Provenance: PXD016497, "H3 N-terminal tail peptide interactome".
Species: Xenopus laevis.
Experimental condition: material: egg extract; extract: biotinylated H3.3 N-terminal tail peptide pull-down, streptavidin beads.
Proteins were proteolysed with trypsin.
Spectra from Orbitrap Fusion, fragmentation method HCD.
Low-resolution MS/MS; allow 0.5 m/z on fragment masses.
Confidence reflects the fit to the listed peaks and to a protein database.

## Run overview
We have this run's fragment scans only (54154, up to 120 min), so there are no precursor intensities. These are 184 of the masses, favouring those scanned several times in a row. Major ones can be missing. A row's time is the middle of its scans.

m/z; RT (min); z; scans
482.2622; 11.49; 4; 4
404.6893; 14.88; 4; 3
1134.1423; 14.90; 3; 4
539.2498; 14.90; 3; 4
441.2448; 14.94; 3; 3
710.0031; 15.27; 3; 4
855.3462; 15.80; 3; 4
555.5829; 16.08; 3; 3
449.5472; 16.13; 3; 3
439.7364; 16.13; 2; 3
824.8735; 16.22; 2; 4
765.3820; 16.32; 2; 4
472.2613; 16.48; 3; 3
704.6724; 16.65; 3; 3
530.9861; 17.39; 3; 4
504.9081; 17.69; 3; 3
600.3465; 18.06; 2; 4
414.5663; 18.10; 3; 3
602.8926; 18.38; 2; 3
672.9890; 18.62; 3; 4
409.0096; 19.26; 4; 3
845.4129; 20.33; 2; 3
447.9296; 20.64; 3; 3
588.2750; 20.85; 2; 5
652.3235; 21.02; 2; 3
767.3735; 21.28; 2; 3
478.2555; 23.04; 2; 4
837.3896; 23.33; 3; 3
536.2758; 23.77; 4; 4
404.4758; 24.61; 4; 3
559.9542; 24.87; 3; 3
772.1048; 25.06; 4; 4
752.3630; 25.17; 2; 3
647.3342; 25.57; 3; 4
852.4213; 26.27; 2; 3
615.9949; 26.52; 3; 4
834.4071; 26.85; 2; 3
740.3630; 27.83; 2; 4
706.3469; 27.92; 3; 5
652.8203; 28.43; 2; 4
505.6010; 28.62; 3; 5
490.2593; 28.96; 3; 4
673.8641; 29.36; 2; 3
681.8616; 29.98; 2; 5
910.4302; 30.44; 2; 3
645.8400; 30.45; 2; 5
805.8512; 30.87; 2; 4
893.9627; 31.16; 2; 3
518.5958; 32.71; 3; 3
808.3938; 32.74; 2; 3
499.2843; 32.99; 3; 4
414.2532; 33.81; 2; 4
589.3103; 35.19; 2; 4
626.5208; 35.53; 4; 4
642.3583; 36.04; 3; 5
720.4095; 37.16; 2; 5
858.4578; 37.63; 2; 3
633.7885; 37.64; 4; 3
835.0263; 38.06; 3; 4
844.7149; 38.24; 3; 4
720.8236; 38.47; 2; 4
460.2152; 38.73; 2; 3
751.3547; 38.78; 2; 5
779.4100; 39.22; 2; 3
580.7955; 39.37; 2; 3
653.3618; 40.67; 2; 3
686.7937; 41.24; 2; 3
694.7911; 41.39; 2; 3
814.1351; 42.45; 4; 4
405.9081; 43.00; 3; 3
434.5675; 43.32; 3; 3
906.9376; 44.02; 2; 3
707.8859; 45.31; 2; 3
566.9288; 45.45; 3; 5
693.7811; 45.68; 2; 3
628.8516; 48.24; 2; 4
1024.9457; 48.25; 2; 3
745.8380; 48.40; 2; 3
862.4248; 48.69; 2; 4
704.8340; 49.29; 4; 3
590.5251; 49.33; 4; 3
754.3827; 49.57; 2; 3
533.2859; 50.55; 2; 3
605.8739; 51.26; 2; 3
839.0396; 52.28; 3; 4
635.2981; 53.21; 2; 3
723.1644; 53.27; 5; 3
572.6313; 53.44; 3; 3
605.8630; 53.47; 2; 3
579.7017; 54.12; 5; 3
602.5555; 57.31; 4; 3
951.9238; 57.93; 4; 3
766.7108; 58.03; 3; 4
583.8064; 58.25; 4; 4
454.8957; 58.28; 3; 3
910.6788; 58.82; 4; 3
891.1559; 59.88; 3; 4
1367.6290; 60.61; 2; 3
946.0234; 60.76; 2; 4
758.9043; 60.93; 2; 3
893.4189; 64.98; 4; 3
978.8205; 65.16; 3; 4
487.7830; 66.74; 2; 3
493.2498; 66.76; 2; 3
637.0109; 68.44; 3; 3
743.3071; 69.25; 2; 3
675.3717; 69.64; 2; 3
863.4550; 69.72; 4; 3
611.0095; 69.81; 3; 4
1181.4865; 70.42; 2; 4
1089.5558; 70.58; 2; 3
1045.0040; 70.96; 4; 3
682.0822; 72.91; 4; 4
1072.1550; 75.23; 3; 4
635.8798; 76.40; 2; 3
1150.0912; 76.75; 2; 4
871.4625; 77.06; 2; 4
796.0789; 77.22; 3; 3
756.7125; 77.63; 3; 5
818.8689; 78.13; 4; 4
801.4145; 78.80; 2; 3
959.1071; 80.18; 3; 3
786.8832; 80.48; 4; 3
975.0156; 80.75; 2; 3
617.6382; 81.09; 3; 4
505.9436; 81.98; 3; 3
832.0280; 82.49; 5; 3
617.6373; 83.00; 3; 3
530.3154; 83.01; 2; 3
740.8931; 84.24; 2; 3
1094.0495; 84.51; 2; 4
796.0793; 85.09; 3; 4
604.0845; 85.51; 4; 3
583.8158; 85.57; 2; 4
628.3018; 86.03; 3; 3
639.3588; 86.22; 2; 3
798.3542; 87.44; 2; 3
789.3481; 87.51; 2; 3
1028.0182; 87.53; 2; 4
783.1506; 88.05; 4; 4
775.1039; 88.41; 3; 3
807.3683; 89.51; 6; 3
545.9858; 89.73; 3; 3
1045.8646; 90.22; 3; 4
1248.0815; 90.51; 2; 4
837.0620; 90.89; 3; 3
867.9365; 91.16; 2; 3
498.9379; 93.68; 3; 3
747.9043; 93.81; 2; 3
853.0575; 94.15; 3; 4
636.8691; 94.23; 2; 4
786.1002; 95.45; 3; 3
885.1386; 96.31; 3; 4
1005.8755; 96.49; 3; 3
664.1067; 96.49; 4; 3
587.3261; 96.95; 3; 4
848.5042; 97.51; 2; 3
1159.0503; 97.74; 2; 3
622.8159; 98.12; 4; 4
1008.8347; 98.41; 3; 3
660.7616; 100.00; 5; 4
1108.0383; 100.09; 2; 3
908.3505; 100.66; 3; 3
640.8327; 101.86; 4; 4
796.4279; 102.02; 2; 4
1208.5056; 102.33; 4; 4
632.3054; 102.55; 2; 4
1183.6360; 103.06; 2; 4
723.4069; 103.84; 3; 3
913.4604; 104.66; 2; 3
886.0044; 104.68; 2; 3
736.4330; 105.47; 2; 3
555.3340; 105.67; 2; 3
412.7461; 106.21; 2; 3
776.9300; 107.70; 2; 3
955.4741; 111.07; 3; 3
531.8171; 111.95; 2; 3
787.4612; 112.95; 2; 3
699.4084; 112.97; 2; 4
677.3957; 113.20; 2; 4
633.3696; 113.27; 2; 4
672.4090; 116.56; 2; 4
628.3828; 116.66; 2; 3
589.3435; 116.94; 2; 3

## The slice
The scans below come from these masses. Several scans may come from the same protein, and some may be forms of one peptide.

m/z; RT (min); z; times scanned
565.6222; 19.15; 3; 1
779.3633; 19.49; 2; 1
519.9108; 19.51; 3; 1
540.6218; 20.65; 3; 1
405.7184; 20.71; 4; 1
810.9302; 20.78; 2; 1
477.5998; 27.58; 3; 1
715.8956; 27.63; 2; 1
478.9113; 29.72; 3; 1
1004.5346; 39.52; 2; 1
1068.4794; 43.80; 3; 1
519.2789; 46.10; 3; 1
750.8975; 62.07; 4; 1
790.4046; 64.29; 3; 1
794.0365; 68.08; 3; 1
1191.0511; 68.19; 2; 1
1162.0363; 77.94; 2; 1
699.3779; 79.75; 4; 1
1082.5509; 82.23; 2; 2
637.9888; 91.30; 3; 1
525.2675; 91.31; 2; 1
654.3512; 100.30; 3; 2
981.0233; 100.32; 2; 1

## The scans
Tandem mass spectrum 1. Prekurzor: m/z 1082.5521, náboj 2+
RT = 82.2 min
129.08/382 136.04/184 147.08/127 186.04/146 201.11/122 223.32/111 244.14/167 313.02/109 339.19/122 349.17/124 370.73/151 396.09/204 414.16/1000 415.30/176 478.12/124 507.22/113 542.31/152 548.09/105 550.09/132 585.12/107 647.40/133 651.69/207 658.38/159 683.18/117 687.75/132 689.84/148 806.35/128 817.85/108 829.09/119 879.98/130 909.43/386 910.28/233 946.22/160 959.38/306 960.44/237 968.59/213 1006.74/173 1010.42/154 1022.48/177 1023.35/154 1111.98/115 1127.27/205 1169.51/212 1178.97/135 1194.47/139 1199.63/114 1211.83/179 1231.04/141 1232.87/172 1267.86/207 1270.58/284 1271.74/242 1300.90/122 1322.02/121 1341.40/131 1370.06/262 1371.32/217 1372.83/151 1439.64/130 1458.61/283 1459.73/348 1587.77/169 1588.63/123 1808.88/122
Fragment annotation:
- y1, 147.08
- y4, 414.16
- y5, 542.31
- y8, 909.43
- y9, 1022.48
- y10, 1169.51
- y11, 1270.58
- y13, 1458.61
- y14, 1587.77
- y17 2+, 968.59
- y1-H2O, 129.08
- y17-H2O 2+, 959.38
- b3-H2O, 339.19
- b4-H2O, 396.09
- a2, 201.11
- imm Y, 136.04
- y4 M+1, 415.30
- y8 M+1, 910.28
- y11 M+1, 1271.74
- y14 M+1, 1588.63
Likeliest peptide: EVQGYESTTFLGYFKPGIK
ID confidence: near certain
Also possible: n/a
Protein: Gelsolin (gsn.L, A0A8J1LI29)

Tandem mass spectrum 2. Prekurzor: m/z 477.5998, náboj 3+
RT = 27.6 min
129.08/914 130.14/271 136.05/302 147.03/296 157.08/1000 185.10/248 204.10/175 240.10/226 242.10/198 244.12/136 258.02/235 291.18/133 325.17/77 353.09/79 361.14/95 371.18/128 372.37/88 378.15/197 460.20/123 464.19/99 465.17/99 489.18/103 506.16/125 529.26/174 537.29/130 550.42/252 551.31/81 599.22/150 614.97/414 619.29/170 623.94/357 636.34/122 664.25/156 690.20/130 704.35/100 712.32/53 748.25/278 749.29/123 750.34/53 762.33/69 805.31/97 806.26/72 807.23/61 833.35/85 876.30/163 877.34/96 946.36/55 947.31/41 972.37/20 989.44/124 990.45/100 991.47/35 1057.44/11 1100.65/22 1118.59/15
Fragment annotation:
- y1, 147.03
- y2, 204.10
- y3, 291.18
- y4, 378.15
- y5, 506.16
- y6, 619.29
- y7, 748.25
- y8, 876.30
- y9, 989.44
- y11 2+, 623.94
- b2, 185.10
- y1-H2O, 129.08
- y4-NH3, 361.14
- y5-NH3, 489.18
- y10-NH3, 1100.65
- y10-H2O 2+, 550.42
- b5-H2O, 537.29
- a2, 157.08
- y7 M+1, 749.29
- y8 M+1, 877.34
- y9 M+1, 990.45
Likeliest peptide: AIEQLKELQSSGK
ID confidence: near certain
Also possible: n/a
Protein: Eukaryotic translation initiation factor 2A (eif2a, Q7ZY11)

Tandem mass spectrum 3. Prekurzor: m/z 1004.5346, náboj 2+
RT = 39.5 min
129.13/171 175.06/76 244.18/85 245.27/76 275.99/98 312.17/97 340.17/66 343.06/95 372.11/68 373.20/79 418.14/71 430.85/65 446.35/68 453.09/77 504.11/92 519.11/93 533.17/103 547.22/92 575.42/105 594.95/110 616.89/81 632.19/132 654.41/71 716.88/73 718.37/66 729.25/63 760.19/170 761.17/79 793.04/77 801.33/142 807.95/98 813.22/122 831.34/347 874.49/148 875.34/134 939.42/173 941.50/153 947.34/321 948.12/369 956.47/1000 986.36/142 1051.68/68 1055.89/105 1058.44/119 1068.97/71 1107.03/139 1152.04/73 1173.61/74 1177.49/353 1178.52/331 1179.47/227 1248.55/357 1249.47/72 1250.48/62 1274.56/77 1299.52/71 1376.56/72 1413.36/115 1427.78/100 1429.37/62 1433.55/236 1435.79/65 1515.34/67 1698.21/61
Fragment annotation:
- y1, 175.06
- y2, 312.17
- y5, 594.95
- y10, 1177.49
- y11, 1248.55
- y12, 1376.56
- y13, 1433.55
- y16 2+, 874.49
- y17 2+, 948.12
- b4, 504.11
- b5, 575.42
- b6, 632.19
- b7, 760.19
- b8, 831.34
- b13, 1413.36
- y15-H2O 2+, 801.33
- b3-NH3, 372.11
- b8-H2O, 813.22
- a5, 547.22
- b7 M+1, 761.17
- y10 M+1, 1178.52
- y11 M+1, 1249.47
Likeliest peptide: (+42.01)-AFKDAGKAPVEQEVAIHR
ID confidence: near certain
Also possible: n/a
Protein: Small ribosomal subunit protein uS10 (rps20.S, Q6DJJ7)

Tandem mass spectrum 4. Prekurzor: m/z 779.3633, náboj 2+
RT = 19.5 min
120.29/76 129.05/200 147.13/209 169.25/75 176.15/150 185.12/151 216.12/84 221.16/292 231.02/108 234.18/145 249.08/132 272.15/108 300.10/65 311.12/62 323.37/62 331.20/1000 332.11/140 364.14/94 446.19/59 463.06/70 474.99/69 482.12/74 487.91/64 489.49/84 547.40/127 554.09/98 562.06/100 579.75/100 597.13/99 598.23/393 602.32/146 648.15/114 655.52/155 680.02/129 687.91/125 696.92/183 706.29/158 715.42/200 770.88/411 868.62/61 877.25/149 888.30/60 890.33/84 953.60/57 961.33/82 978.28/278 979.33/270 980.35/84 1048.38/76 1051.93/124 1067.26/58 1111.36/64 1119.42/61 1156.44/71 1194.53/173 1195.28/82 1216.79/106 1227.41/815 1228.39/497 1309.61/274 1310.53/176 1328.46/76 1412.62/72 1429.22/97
Fragment annotation:
- y1, 147.13
- y2, 234.18
- y3, 331.20
- y4, 446.19
- y5, 602.32
- y10, 1194.53
- y10 2+, 598.23
- y11, 1309.61
- y11 2+, 655.52
- b2, 249.08
- b3, 364.14
- b10, 1227.41
- y1-H2O, 129.05
- y2-H2O, 216.12
- y12-H2O 2+, 696.92
- b2-H2O, 231.02
- b5-H2O, 562.06
- a2, 221.16
- b12 2+ or y12 2+, 706.29
- b10 M+1, 1228.39
- y11 M+1, 1310.53
Likeliest peptide: FTDSETFQRDPSK
ID confidence: near certain
Also possible: n/a
Protein: Eukaryotic translation initiation factor 2A (eif2a, Q7ZY11)

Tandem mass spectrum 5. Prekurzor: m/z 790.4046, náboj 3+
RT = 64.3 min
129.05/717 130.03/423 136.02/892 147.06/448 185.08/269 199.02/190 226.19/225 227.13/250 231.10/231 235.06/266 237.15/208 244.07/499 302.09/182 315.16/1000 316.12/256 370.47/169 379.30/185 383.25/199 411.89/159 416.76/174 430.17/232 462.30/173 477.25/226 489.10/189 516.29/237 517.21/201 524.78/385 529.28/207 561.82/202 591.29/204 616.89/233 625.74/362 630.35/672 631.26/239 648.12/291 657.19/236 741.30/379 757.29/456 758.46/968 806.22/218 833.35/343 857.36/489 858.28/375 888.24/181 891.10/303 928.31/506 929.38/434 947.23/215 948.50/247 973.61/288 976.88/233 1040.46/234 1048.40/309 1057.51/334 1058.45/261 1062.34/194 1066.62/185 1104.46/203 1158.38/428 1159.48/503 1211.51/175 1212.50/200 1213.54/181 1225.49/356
Fragment annotation:
- y1, 147.06
- y3, 315.16
- y4, 430.17
- y6, 630.35
- y7, 758.46
- y8, 857.36
- y9, 928.31
- y10, 1057.51
- y11, 1158.38
- b2, 244.07
- b7, 833.35
- b9, 1048.40
- b9 2+, 524.78
- b10, 1211.51
- b11 2+, 657.19
- b13 2+, 757.29
- b14 2+, 806.22
- y1-H2O, 129.05
- y10-NH3, 1040.46
- b2-H2O, 226.19
- b2-NH3, 227.13
- y5 or y10 2+, 529.28
- imm Y, 136.02
- y6 M+1, 631.26
- y10 M+1, 1058.45
Likeliest peptide: DKPHEIINTYTEAVQTVDPAK
ID confidence: near certain
Also possible: n/a
Protein: Pre-mRNA-splicing factor SYF1 (xab2.L, A0JPH9)

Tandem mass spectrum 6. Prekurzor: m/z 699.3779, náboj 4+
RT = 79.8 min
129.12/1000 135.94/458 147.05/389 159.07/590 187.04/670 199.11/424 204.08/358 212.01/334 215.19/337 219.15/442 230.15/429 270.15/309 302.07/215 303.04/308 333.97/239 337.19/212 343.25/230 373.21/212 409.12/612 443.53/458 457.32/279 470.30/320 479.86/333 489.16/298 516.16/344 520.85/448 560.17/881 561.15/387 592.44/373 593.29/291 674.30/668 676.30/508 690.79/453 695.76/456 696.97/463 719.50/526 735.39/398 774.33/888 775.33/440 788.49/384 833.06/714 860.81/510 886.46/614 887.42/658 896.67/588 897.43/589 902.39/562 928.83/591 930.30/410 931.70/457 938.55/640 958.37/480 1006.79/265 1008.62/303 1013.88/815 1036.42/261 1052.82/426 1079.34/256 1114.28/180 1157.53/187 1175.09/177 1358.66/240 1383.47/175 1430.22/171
Fragment annotation:
- y1, 147.05
- y2, 204.08
- y3, 303.04
- y4, 489.16
- y5, 560.17
- y6 2+, 337.19
- y7, 774.33
- y8, 902.39
- b4, 409.12
- b6 2+, 302.07
- b7, 674.30
- b9, 886.46
- b14 2+, 719.50
- b17 2+, 860.81
- b18 2+, 896.67
- y1-H2O, 129.12
- imm W, 159.07
- y5 M+1, 561.15
- y7 M+1, 775.33
Likeliest peptide: AAEHPPALVILSHTPEGATQTIAWVGK
ID confidence: near certain
Also possible: n/a
Protein: Aminopeptidase like 1 S homeolog (npepl1.S, Q52KT0)

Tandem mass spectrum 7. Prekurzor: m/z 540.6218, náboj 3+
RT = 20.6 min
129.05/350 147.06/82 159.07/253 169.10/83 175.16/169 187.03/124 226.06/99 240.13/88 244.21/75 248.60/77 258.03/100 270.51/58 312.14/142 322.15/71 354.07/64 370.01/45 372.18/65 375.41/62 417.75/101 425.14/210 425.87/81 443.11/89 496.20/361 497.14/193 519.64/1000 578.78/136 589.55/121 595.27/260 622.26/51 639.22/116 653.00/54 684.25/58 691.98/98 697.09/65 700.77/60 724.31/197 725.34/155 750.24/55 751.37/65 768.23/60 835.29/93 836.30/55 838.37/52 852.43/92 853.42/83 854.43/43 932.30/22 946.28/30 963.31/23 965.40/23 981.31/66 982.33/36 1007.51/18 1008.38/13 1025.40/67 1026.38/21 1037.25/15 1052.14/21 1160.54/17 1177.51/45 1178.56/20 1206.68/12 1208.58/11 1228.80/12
Against scan 3, this peptide measures about 388.21 Da lighter. Shared peaks include scan 3's y1, y2 and y5. Moved by the same mass: that scan's b5 to 187.03 (b2 here), b7 to 372.18 (b4 here), b8 to 443.11 (b5 here), b13 to 1025.40 (b10 here).
Fragment annotation:
- y1, 175.16
- y2, 312.14
- y3, 425.14
- y4, 496.20
- y4 2+, 248.60
- y5, 595.27
- y6, 724.31
- y7, 852.43
- y8, 981.31
- b2, 187.03
- b4, 372.18
- b5, 443.11
- b6 2+, 270.51
- b7, 639.22
- b8, 768.23
- b10, 1025.40
- y7-H2O 2+, 417.75
- b3-H2O, 226.06
- b4-H2O, 354.07
- b7-NH3, 622.26
- b8-H2O, 750.24
- b8-NH3, 751.37
- a2, 159.07
- y10 2+ or b12-H2O 2+, 589.55
- y8 M+1, 982.33
- b10 M+1, 1026.38
Likeliest peptide: DAGKAPVEQEVAIHR
ID confidence: near certain
Also possible: n/a
Protein: Small ribosomal subunit protein uS10 (rps20.S, Q6DJJ7)

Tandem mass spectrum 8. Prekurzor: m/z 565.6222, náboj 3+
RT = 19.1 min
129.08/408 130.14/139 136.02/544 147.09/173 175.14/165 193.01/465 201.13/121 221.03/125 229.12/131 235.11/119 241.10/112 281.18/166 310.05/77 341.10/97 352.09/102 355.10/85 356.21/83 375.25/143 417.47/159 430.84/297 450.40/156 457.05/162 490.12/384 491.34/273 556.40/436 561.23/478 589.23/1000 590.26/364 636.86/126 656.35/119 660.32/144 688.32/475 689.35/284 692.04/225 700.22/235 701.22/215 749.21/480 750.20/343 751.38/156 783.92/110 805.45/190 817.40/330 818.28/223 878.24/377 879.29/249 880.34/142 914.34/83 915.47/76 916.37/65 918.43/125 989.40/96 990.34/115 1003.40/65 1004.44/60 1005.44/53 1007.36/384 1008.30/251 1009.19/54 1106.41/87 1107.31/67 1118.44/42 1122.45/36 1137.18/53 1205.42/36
Fragment annotation:
- y1, 147.09
- y4, 561.23
- y4 2+, 281.18
- y6, 749.21
- y6 2+, 375.25
- y7, 878.24
- y8, 1007.36
- y9, 1106.41
- y10, 1205.42
- y11 3+, 457.05
- b5, 589.23
- b6, 688.32
- b7, 817.40
- b9, 1003.40
- y1-H2O, 129.08
- y7-H2O 2+, 430.84
- y8-NH3, 990.34
- b3-NH3, 310.05
- a6, 660.32
- b4 or y12 3+, 490.12
- imm Y, 136.02
- b5 M+1, 590.26
- b7 M+1, 818.28
- y7 M+1, 879.29
- y8 M+1, 1008.30
- y9 M+1, 1107.31
Likeliest peptide: ARVYVVEEGMEREK
ID confidence: near certain
Also possible: n/a
Protein: Gelsolin (gsn.L, A0A8J1LI29)

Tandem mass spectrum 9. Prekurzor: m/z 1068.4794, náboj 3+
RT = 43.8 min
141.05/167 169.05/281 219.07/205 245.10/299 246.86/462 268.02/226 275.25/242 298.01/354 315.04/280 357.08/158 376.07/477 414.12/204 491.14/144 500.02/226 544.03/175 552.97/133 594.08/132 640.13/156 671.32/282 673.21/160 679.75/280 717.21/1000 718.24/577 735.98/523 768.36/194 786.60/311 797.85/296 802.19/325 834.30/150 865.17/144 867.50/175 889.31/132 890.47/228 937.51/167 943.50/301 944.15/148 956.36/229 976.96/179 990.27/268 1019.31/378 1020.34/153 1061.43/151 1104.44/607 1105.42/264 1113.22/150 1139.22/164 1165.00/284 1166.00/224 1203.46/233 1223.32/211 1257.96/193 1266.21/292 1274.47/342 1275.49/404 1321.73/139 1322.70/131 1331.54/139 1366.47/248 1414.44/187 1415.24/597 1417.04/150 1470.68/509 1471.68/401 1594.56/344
Fragment annotation:
- y2, 275.25
- y4, 491.14
- y6, 717.21
- y8, 889.31
- y9, 990.27
- y10, 1104.44
- y10 2+, 552.97
- y11, 1203.46
- y12, 1274.47
- y14, 1470.68
- y14 2+, 735.98
- y15 2+, 786.60
- y22 2+, 1165.00
- y24 2+, 1266.21
- y26 2+, 1366.47
- y27 2+, 1414.44
- y27 3+, 943.50
- b2, 246.86
- b3, 376.07
- b5, 544.03
- b6, 673.21
- b16 2+, 867.50
- y16-H2O 2+, 834.30
- y25-H2O 2+, 1321.73
- b9-H2O, 944.15
- a2, 219.07
- y6 M+1, 718.24
- y10 M+1, 1105.42
- y14 M+1, 1471.68
Likeliest peptide: MDEPAESDSTNVQNNTPVAVNTGDPETDKK
ID confidence: near certain
Also possible: n/a
Protein: Eukaryotic translation initiation factor 2A (eif2a, Q7ZY11)

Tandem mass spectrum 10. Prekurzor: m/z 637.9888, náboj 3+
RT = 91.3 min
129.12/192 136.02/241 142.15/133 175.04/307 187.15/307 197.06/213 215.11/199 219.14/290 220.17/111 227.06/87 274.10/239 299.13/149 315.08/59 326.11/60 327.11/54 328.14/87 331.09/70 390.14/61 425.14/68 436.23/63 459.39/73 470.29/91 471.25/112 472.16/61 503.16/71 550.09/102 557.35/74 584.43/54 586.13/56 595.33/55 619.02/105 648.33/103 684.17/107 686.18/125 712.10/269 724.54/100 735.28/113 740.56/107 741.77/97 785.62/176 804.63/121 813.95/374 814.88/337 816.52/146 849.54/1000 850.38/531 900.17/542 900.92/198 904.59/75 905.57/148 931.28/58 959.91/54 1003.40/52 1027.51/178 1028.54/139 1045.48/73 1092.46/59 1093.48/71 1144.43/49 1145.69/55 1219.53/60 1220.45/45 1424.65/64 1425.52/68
Fragment annotation:
- y1, 175.04
- y2, 274.10
- y4, 550.09
- y9 2+, 619.02
- y10 2+, 712.10
- y11 2+, 785.62
- y12 2+, 813.95
- y13 2+, 849.54
- y14 2+, 900.17
- b2, 215.11
- b8, 905.57
- b2-H2O, 197.06
- a2, 187.15
- a4, 315.08
- y5-NH3 or a6, 648.33
Likeliest peptide: LTAGFWQTWRDFEVR
ID confidence: near certain
Also possible: n/a
Protein: Pre-mRNA-splicing factor SYF1 (xab2.L, A0JPH9)

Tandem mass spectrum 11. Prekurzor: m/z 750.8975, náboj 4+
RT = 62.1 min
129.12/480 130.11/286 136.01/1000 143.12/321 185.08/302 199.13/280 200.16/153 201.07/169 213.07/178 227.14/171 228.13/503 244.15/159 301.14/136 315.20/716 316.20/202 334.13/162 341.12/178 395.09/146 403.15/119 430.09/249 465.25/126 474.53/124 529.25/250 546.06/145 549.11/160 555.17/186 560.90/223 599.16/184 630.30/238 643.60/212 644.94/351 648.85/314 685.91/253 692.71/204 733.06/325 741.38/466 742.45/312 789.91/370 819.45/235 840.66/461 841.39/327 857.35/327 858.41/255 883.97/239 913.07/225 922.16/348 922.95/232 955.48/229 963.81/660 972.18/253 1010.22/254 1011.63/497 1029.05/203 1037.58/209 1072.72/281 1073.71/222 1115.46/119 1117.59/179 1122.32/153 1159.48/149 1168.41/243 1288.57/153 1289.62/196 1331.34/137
Relative to scan 5, the neutral mass is about 631.37 Da heavier. The peaks in common include scan 5's y3, y4, y6 and y8. Moved by the same mass, divided by the ion's charge: that scan's b9 2+ to 840.66 (b14 2+ here), b13 2+ to 1072.72 (b18 2+ here), b14 2+ to 1122.32 (b19 2+ here).
Fragment annotation:
- y3, 315.20
- y4, 430.09
- y5, 529.25
- y6, 630.30
- y8, 857.35
- b2, 228.13
- b3, 341.12
- b12 2+, 733.06
- b13 2+, 789.91
- b14 2+, 840.66
- b14 3+, 560.90
- b15 2+, 922.16
- b16 3+, 648.85
- b18 2+, 1072.72
- b19 2+, 1122.32
- y1-H2O, 129.12
- y2-NH3, 201.07
- b8-NH3, 955.48
- b15-H2O 2+, 913.07
- imm Y, 136.01
Likeliest peptide: VQLYKDKPHEIINTYTEAVQTVDPAK
ID confidence: near certain
Also possible: n/a
Protein: Pre-mRNA-splicing factor SYF1 (xab2.L, A0JPH9)

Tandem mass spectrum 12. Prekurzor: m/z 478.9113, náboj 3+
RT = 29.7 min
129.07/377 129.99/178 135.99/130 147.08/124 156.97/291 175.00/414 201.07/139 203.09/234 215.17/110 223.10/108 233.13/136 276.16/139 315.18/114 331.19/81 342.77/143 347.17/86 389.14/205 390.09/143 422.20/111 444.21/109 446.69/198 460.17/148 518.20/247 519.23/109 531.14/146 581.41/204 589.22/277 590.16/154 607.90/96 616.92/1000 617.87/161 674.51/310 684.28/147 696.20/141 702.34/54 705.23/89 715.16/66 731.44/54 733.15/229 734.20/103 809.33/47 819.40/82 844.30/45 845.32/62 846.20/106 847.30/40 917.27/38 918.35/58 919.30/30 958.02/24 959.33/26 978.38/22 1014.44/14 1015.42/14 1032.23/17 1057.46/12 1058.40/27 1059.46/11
Fragment annotation:
- y1, 175.00
- y2, 276.16
- y3, 389.14
- y4, 518.20
- y5, 589.22
- y6, 702.34
- y8, 918.35
- y8 2+, 460.17
- y10 2+, 581.41
- y11 2+, 616.92
- y12 2+, 674.51
- b2, 203.09
- b7, 733.15
- b8, 846.20
- b9, 917.27
- y1-H2O, 156.97
- y6-H2O, 684.28
- y6-H2O 2+, 342.77
- y11-H2O 2+, 607.90
- b7-H2O, 715.16
- y4 M+1, 519.23
- b7 M+1, 734.20
- b8 M+1, 847.30
- y8 M+1, 919.30
Likeliest peptide: SDASRSELAELTR
ID confidence: near certain
Also possible: n/a
Protein: Pre-mRNA-splicing factor SYF1 (xab2.L, A0JPH9)

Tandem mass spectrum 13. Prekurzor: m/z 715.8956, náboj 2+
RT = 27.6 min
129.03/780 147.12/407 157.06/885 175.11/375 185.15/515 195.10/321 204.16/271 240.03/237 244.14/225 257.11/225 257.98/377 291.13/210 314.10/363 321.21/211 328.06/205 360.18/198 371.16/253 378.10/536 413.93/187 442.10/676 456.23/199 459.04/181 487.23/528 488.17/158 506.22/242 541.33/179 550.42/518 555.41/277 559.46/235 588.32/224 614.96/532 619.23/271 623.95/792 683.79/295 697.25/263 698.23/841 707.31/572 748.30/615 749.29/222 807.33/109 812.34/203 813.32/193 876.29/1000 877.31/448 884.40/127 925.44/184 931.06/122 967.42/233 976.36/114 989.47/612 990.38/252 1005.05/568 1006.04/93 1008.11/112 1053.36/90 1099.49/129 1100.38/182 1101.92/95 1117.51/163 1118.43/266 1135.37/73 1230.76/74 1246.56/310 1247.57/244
The same neutral mass as scan 2, in a different charge state and at about the same time. Shared peaks include that scan's y3, y4, y5, y6, y7, y8, y9 and y11 2+.
Fragment annotation:
- y1, 147.12
- y2, 204.16
- y3, 291.13
- y4, 378.10
- y5, 506.22
- y6, 619.23
- y7, 748.30
- y8, 876.29
- y9, 989.47
- y10, 1117.51
- y10 2+, 559.46
- y11, 1246.56
- y11 2+, 623.95
- b2, 185.15
- b3, 314.10
- b4, 442.10
- b7, 812.34
- b8, 925.44
- y1-H2O, 129.03
- y4-H2O, 360.18
- y10-H2O, 1099.49
- a2, 157.06
- y7 M+1, 749.29
- y8 M+1, 877.31
- y9 M+1, 990.38
- y11 M+1, 1247.57
Likeliest peptide: AIEQLKELQSSGK
ID confidence: near certain
Also possible: n/a
Protein: Eukaryotic translation initiation factor 2A (eif2a, Q7ZY11)

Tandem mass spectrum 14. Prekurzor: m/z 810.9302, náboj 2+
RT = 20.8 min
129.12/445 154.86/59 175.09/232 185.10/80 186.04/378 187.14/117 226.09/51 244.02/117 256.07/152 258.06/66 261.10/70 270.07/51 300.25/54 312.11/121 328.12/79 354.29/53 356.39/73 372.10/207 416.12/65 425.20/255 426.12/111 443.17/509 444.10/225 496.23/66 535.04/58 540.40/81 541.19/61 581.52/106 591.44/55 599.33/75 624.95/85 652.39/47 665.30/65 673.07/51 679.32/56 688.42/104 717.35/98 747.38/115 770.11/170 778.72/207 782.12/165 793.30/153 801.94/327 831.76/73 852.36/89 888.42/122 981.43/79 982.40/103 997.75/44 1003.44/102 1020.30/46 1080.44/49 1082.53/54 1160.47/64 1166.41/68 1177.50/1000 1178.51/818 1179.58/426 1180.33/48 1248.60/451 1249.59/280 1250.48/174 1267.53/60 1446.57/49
Fragment annotation:
- y1, 175.09
- y2, 312.11
- y4, 496.23
- y7, 852.36
- y8, 981.43
- y9, 1080.44
- y10, 1177.50
- y11, 1248.60
- y11 2+, 624.95
- y13 2+, 717.35
- b3, 244.02
- b4, 372.10
- b5, 443.17
- y10-NH3, 1160.47
- b3-H2O, 226.09
- y3 or b5-H2O, 425.20
- y10 M+1, 1178.51
- y11 M+1, 1249.59
Likeliest peptide: DAGKAPVEQEVAIHR at M+1
ID confidence: near certain
Also possible: n/a
Protein: Small ribosomal subunit protein uS10 (rps20.S, Q6DJJ7)

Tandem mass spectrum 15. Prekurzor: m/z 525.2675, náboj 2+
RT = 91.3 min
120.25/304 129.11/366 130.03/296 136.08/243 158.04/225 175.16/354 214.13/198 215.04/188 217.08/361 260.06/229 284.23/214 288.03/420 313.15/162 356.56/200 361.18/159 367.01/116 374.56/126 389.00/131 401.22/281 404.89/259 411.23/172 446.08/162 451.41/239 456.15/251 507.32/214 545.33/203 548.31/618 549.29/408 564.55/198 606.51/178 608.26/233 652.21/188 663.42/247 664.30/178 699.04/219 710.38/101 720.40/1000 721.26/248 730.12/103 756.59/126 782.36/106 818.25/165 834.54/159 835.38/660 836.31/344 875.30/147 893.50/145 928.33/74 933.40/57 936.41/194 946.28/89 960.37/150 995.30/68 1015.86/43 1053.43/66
Fragment annotation:
- y1, 175.16
- y2, 288.03
- y3, 401.22
- y4, 548.31
- y5, 663.42
- y6, 720.40
- y7, 835.38
- y8, 936.41
- b2, 215.04
- b8, 875.30
- y1-NH3, 158.04
- y6 M+1, 721.26
- y7 M+1, 836.31
Likeliest peptide: (+42.01)-ATDGDFLLR
ID confidence: near certain
Also possible: n/a
Protein: Uncharacterized protein (XELAEV_18023505mg, A0A974HP60)

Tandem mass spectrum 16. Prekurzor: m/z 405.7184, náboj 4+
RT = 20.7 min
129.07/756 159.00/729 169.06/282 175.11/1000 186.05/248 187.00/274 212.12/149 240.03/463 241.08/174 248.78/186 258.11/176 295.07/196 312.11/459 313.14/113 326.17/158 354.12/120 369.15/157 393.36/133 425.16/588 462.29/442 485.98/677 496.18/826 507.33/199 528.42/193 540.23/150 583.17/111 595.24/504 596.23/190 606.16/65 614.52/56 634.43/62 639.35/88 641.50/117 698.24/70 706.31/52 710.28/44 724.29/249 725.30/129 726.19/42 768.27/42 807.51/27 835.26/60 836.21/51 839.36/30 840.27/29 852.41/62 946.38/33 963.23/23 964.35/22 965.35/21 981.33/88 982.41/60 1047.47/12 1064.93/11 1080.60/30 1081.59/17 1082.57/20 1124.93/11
Same neutral mass as scan 7, in a different charge state and at about the same time. Shared peaks include scan 7's y2, y3, y4, y4 2+, y5, y6, y7 and y8.
Fragment annotation:
- y1, 175.11
- y2, 312.11
- y3, 425.16
- y4, 496.18
- y4 2+, 248.78
- y5, 595.24
- y6, 724.29
- y7, 852.41
- y8, 981.33
- y9, 1080.60
- y10 3+, 393.36
- b2, 187.00
- b6, 540.23
- b7, 639.35
- b8, 768.27
- y2-NH3, 295.07
- y6-H2O, 706.31
- b2-H2O, 169.06
- b4-H2O, 354.12
- a2, 159.00
- y5 M+1, 596.23
- y6 M+1, 725.30
- y8 M+1, 982.41
- y9 M+1, 1081.59
Likeliest peptide: DAGKAPVEQEVAIHR
ID confidence: near certain
Also possible: n/a
Protein: Small ribosomal subunit protein uS10 (rps20.S, Q6DJJ7)

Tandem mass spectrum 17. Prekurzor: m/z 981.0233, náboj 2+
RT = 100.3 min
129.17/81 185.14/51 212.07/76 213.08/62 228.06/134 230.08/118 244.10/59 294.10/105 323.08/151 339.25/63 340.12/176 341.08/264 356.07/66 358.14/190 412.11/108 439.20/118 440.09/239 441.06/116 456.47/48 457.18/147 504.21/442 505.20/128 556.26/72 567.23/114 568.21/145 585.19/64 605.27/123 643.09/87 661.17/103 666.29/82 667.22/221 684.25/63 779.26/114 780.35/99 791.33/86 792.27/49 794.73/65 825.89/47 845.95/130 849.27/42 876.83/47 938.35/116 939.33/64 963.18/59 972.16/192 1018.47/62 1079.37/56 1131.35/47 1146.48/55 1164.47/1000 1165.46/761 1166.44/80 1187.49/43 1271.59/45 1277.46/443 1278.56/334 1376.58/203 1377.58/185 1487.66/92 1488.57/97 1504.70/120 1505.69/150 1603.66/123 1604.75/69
Fragment annotation:
- y2, 294.10
- y4, 504.21
- y5, 605.27
- y7, 791.33
- y8, 938.35
- y10, 1164.47
- y11, 1277.46
- y12, 1376.58
- y13, 1504.70
- y14, 1603.66
- b2, 230.08
- b3, 358.14
- b4, 457.18
- b5, 585.19
- b6, 684.25
- y10-H2O, 1146.48
- y13-NH3, 1487.66
- b2-H2O, 212.07
- b3-H2O, 340.12
- b3-NH3, 341.08
- b4-H2O, 439.20
- b4-NH3, 440.09
- b5-H2O, 567.23
- b5-NH3, 568.21
- b6-H2O, 666.29
- b6-NH3, 667.22
- b7-H2O, 779.26
- prec-H2O 2+, 972.16
- y4 M+1, 505.20
- y7 M+1, 792.27
- y8 M+1, 939.33
- y10 M+1, 1165.46
- y11 M+1, 1278.56
- y12 M+1, 1377.58
- y13-NH3 M+1, 1488.57
- y14 M+1, 1604.75
Likeliest peptide: QTQVQVLPEFGETPLFK
ID confidence: near certain
Also possible: n/a
Protein: Gelsolin (gsn.L, A0A8J1LI29)

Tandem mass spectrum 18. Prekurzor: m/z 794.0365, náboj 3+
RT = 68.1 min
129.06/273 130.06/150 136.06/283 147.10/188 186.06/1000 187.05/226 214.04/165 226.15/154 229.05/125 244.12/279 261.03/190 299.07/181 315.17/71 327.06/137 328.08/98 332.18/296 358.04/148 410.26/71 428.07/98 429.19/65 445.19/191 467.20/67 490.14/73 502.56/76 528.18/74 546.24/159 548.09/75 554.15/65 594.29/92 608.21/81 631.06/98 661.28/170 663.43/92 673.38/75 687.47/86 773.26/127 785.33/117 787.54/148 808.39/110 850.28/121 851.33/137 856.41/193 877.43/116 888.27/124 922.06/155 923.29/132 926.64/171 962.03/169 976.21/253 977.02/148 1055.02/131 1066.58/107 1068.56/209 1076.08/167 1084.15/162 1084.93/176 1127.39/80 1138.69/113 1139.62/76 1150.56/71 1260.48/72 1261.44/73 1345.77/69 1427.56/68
Fragment annotation:
- y1, 147.10
- y2, 261.03
- y3, 332.18
- y4, 445.19
- y5, 546.24
- y6, 661.28
- y7, 808.39
- y10, 1150.56
- y13 2+, 787.54
- y18 2+, 1084.15
- b2, 214.04
- y1-H2O, 129.06
- y2-NH3, 244.12
- y3-NH3, 315.17
- y5-H2O, 528.18
- y11-H2O, 1261.44
- b5-NH3, 554.15
- b14-H2O 2+, 851.33
- a2, 186.06
Likeliest peptide: NVNNEVHFFENNNFDTIANK
ID confidence: near certain
Also possible: n/a
Protein: Eukaryotic translation initiation factor 2A (eif2a, Q7ZY11)

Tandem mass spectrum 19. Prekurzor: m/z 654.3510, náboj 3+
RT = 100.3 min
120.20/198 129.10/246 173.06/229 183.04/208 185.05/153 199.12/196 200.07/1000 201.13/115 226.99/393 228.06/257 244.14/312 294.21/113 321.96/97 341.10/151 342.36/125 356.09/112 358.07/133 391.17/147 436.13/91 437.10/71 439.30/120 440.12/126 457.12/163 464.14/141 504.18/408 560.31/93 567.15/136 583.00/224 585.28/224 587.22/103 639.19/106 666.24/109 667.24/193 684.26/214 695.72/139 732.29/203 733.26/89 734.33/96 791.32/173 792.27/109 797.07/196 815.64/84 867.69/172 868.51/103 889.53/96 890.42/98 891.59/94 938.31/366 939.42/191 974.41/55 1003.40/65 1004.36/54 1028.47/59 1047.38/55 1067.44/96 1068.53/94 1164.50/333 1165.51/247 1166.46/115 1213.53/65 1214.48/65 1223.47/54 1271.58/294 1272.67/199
The same neutral mass as scan 17, in a different charge state and at about the same time. Shared peaks include that scan's b4, b5, b6, y2, y4, y7, y8 and y10.
Fragment annotation:
- y2, 294.21
- y4, 504.18
- y6, 734.33
- y7, 791.32
- y8, 938.31
- y9, 1067.44
- y10, 1164.50
- y10 2+, 583.00
- y11 2+, 639.19
- b3, 358.07
- b4, 457.12
- b5, 585.28
- b6, 684.26
- y5-H2O, 587.22
- b3-NH3, 341.10
- b4-NH3, 440.12
- b5-H2O, 567.15
- b6-H2O, 666.24
- b6-NH3, 667.24
- y7 M+1, 792.27
- y8 M+1, 939.42
- y10 M+1, 1165.51
Likeliest peptide: QTQVQVLPEFGETPLFK
ID confidence: near certain
Also possible: n/a
Protein: Gelsolin (gsn.L, A0A8J1LI29)

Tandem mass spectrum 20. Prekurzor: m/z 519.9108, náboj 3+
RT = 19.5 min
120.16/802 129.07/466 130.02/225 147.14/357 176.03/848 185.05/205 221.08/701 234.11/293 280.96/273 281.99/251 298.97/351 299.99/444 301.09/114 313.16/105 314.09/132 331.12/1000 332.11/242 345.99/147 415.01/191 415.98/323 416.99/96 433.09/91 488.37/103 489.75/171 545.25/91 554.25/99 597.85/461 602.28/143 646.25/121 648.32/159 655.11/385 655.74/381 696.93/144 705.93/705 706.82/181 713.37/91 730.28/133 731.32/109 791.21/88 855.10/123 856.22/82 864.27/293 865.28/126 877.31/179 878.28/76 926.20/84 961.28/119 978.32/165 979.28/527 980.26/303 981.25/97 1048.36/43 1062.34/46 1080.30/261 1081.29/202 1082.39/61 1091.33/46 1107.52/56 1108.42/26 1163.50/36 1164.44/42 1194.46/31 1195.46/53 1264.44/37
Same neutral mass as scan 4, at another charge and at about the same time. Recurring here: that scan's y1, y2, y3, y5, y10, y10 2+ and y11 2+.
Fragment annotation:
- y1, 147.14
- y2, 234.11
- y3, 331.12
- y5, 602.28
- y6, 730.28
- y7, 877.31
- y8, 978.32
- y8 2+, 489.75
- y9, 1107.52
- y9 2+, 554.25
- y10, 1194.46
- y10 2+, 597.85
- y11 2+, 655.11
- y12 2+, 705.93
- b7 2+, 415.01
- y1-H2O, 129.07
- y3-H2O, 313.16
- y3-NH3, 314.09
- y6-NH3, 713.37
- y9-H2O 2+, 545.25
- y11-H2O 2+, 646.25
- b3-H2O, 345.99
- b4-H2O, 433.09
- a2, 221.08
- imm F, 120.16
- y7 M+1, 878.28
- y9 M+1, 1108.42
Likeliest peptide: FTDSETFQRDPSK
ID confidence: near certain
Also possible: n/a
Protein: Eukaryotic translation initiation factor 2A (eif2a, Q7ZY11)

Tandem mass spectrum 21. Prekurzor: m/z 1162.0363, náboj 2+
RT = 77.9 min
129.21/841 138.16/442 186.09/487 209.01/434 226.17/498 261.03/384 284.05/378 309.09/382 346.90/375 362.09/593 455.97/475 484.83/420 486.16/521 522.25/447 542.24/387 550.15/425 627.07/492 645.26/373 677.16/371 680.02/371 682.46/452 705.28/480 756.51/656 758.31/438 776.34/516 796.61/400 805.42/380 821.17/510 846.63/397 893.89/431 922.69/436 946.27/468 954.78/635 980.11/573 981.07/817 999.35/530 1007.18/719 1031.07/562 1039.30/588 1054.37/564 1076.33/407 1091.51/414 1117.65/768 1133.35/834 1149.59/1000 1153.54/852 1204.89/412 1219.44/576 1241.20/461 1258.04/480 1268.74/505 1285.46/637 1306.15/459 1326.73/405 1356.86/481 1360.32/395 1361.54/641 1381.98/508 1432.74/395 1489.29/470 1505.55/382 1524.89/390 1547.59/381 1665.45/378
Fragment annotation:
- y5, 645.26
- y9, 1117.65
- y11, 1361.54
- y17 2+, 981.07
- b2, 261.03
- b3, 362.09
- b7, 776.34
- y6 or b7-H2O, 758.31
Likeliest peptide: METVSDLGKEDEDDLDLELR at M+1
ID confidence: toss-up
Also possible: n/a
Protein: Pre-mRNA-splicing factor SYF1 (xab2.L, A0JPH9), if the peptide is right

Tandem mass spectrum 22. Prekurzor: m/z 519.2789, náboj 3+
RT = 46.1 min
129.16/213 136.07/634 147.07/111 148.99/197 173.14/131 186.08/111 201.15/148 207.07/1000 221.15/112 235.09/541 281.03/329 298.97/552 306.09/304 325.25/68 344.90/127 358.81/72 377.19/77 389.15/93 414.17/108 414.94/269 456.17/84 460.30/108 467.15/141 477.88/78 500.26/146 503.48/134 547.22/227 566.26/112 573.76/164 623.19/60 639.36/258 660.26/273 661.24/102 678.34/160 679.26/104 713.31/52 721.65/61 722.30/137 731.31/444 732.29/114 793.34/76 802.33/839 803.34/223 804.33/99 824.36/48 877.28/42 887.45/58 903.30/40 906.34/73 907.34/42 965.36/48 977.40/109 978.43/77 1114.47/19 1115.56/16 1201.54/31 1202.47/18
Fragment annotation:
- y3, 467.15
- y4, 566.26
- y6, 793.34
- y7, 906.34
- y8, 977.40
- y9, 1114.47
- y10, 1201.54
- y12 2+, 678.34
- y13 2+, 722.30
- b2, 201.15
- b9, 877.28
- a2, 173.14
- a5, 414.17
- imm Y, 136.07
- y7 M+1, 907.34
- y8 M+1, 978.43
- y9 M+1, 1115.56
- y10 M+1, 1202.47
Likeliest peptide: LSGPSHALNLVYER
ID confidence: near certain
Also possible: n/a
Protein: Pre-mRNA-splicing factor SYF1 (xab2.L, A0JPH9)

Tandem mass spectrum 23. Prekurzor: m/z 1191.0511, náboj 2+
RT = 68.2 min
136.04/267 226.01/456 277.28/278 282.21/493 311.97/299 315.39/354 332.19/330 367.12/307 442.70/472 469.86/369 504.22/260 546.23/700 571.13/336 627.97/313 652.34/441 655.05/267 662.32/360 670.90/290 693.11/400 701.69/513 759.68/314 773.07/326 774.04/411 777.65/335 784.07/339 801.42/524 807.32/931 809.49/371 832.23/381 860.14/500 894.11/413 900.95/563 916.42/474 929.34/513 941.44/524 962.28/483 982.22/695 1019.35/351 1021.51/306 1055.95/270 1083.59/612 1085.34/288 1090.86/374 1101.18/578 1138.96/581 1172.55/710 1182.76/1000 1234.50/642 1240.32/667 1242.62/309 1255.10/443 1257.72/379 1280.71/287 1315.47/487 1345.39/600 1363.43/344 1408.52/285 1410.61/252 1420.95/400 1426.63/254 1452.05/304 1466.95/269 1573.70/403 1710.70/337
Fragment annotation:
- y3, 332.19
- y5, 546.23
- y12, 1426.63
- y13, 1573.70
- y14, 1710.70
- b5, 571.13
- b7, 807.32
- y12-H2O, 1408.52
- b6-H2O, 652.34
Likeliest peptide: NVNNEVHFFENNNFDTIANK at M+1
ID confidence: near certain
Also possible: n/a
Protein: Eukaryotic translation initiation factor 2A (eif2a, Q7ZY11)

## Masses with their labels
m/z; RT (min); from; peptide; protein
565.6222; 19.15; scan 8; ARVYVVEEGMEREK; gsn.L
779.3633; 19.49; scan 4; FTDSETFQRDPSK; eif2a
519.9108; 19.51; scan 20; FTDSETFQRDPSK; eif2a
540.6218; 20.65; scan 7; DAGKAPVEQEVAIHR; rps20.S
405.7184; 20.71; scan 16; DAGKAPVEQEVAIHR; rps20.S
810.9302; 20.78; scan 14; DAGKAPVEQEVAIHR at M+1; rps20.S
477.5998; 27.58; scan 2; AIEQLKELQSSGK; eif2a
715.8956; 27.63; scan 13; AIEQLKELQSSGK; eif2a
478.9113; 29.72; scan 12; SDASRSELAELTR; xab2.L
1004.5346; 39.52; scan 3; (+42.01)-AFKDAGKAPVEQEVAIHR; rps20.S
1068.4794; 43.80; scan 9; MDEPAESDSTNVQNNTPVAVNTGDPETDKK; eif2a
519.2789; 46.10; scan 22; LSGPSHALNLVYER; xab2.L
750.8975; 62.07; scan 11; VQLYKDKPHEIINTYTEAVQTVDPAK; xab2.L
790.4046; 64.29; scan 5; DKPHEIINTYTEAVQTVDPAK; xab2.L
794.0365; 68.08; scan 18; NVNNEVHFFENNNFDTIANK; eif2a
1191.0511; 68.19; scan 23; NVNNEVHFFENNNFDTIANK at M+1; eif2a
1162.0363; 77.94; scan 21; METVSDLGKEDEDDLDLELR at M+1 (only a guess); xab2.L, if the peptide is right
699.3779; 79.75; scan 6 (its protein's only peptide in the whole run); AAEHPPALVILSHTPEGATQTIAWVGK; npepl1.S (rests on one peptide)
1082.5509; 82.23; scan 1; EVQGYESTTFLGYFKPGIK; gsn.L
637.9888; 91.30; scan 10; LTAGFWQTWRDFEVR; xab2.L
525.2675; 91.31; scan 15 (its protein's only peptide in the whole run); (+42.01)-ATDGDFLLR; Uncharacterized protein (A0A974HP60) (rests on one peptide)
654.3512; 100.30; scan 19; QTQVQVLPEFGETPLFK; gsn.L
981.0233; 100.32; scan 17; QTQVQVLPEFGETPLFK; gsn.L

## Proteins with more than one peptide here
- Scans 1, 8, 17 and 19: 3 peptides of Gelsolin (gsn.L, A0A8J1LI29). These scans cover residues 131-149, 239-252 and 357-373 of its 769 residues.
- Scans 2, 4, 9, 13, 18, 20 and 23: 4 peptides of Eukaryotic translation initiation factor 2A (eif2a, Q7ZY11). These scans cover residues 25-37, 147-166, 504-533 and 543-555 of its 582 residues.
- Scans 3, 7, 14 and 16: 2 peptides of Small ribosomal subunit protein uS10 (rps20.S, Q6DJJ7). These scans cover residues 2-19 of its 119 residues.
- Scans 5, 10, 11, 12 and 22: 5 peptides of Pre-mRNA-splicing factor SYF1 (xab2.L, A0JPH9). These scans cover residues 37-50, 355-380, 690-704 and 784-796 of its 838 residues. Scan 21 may belong here too.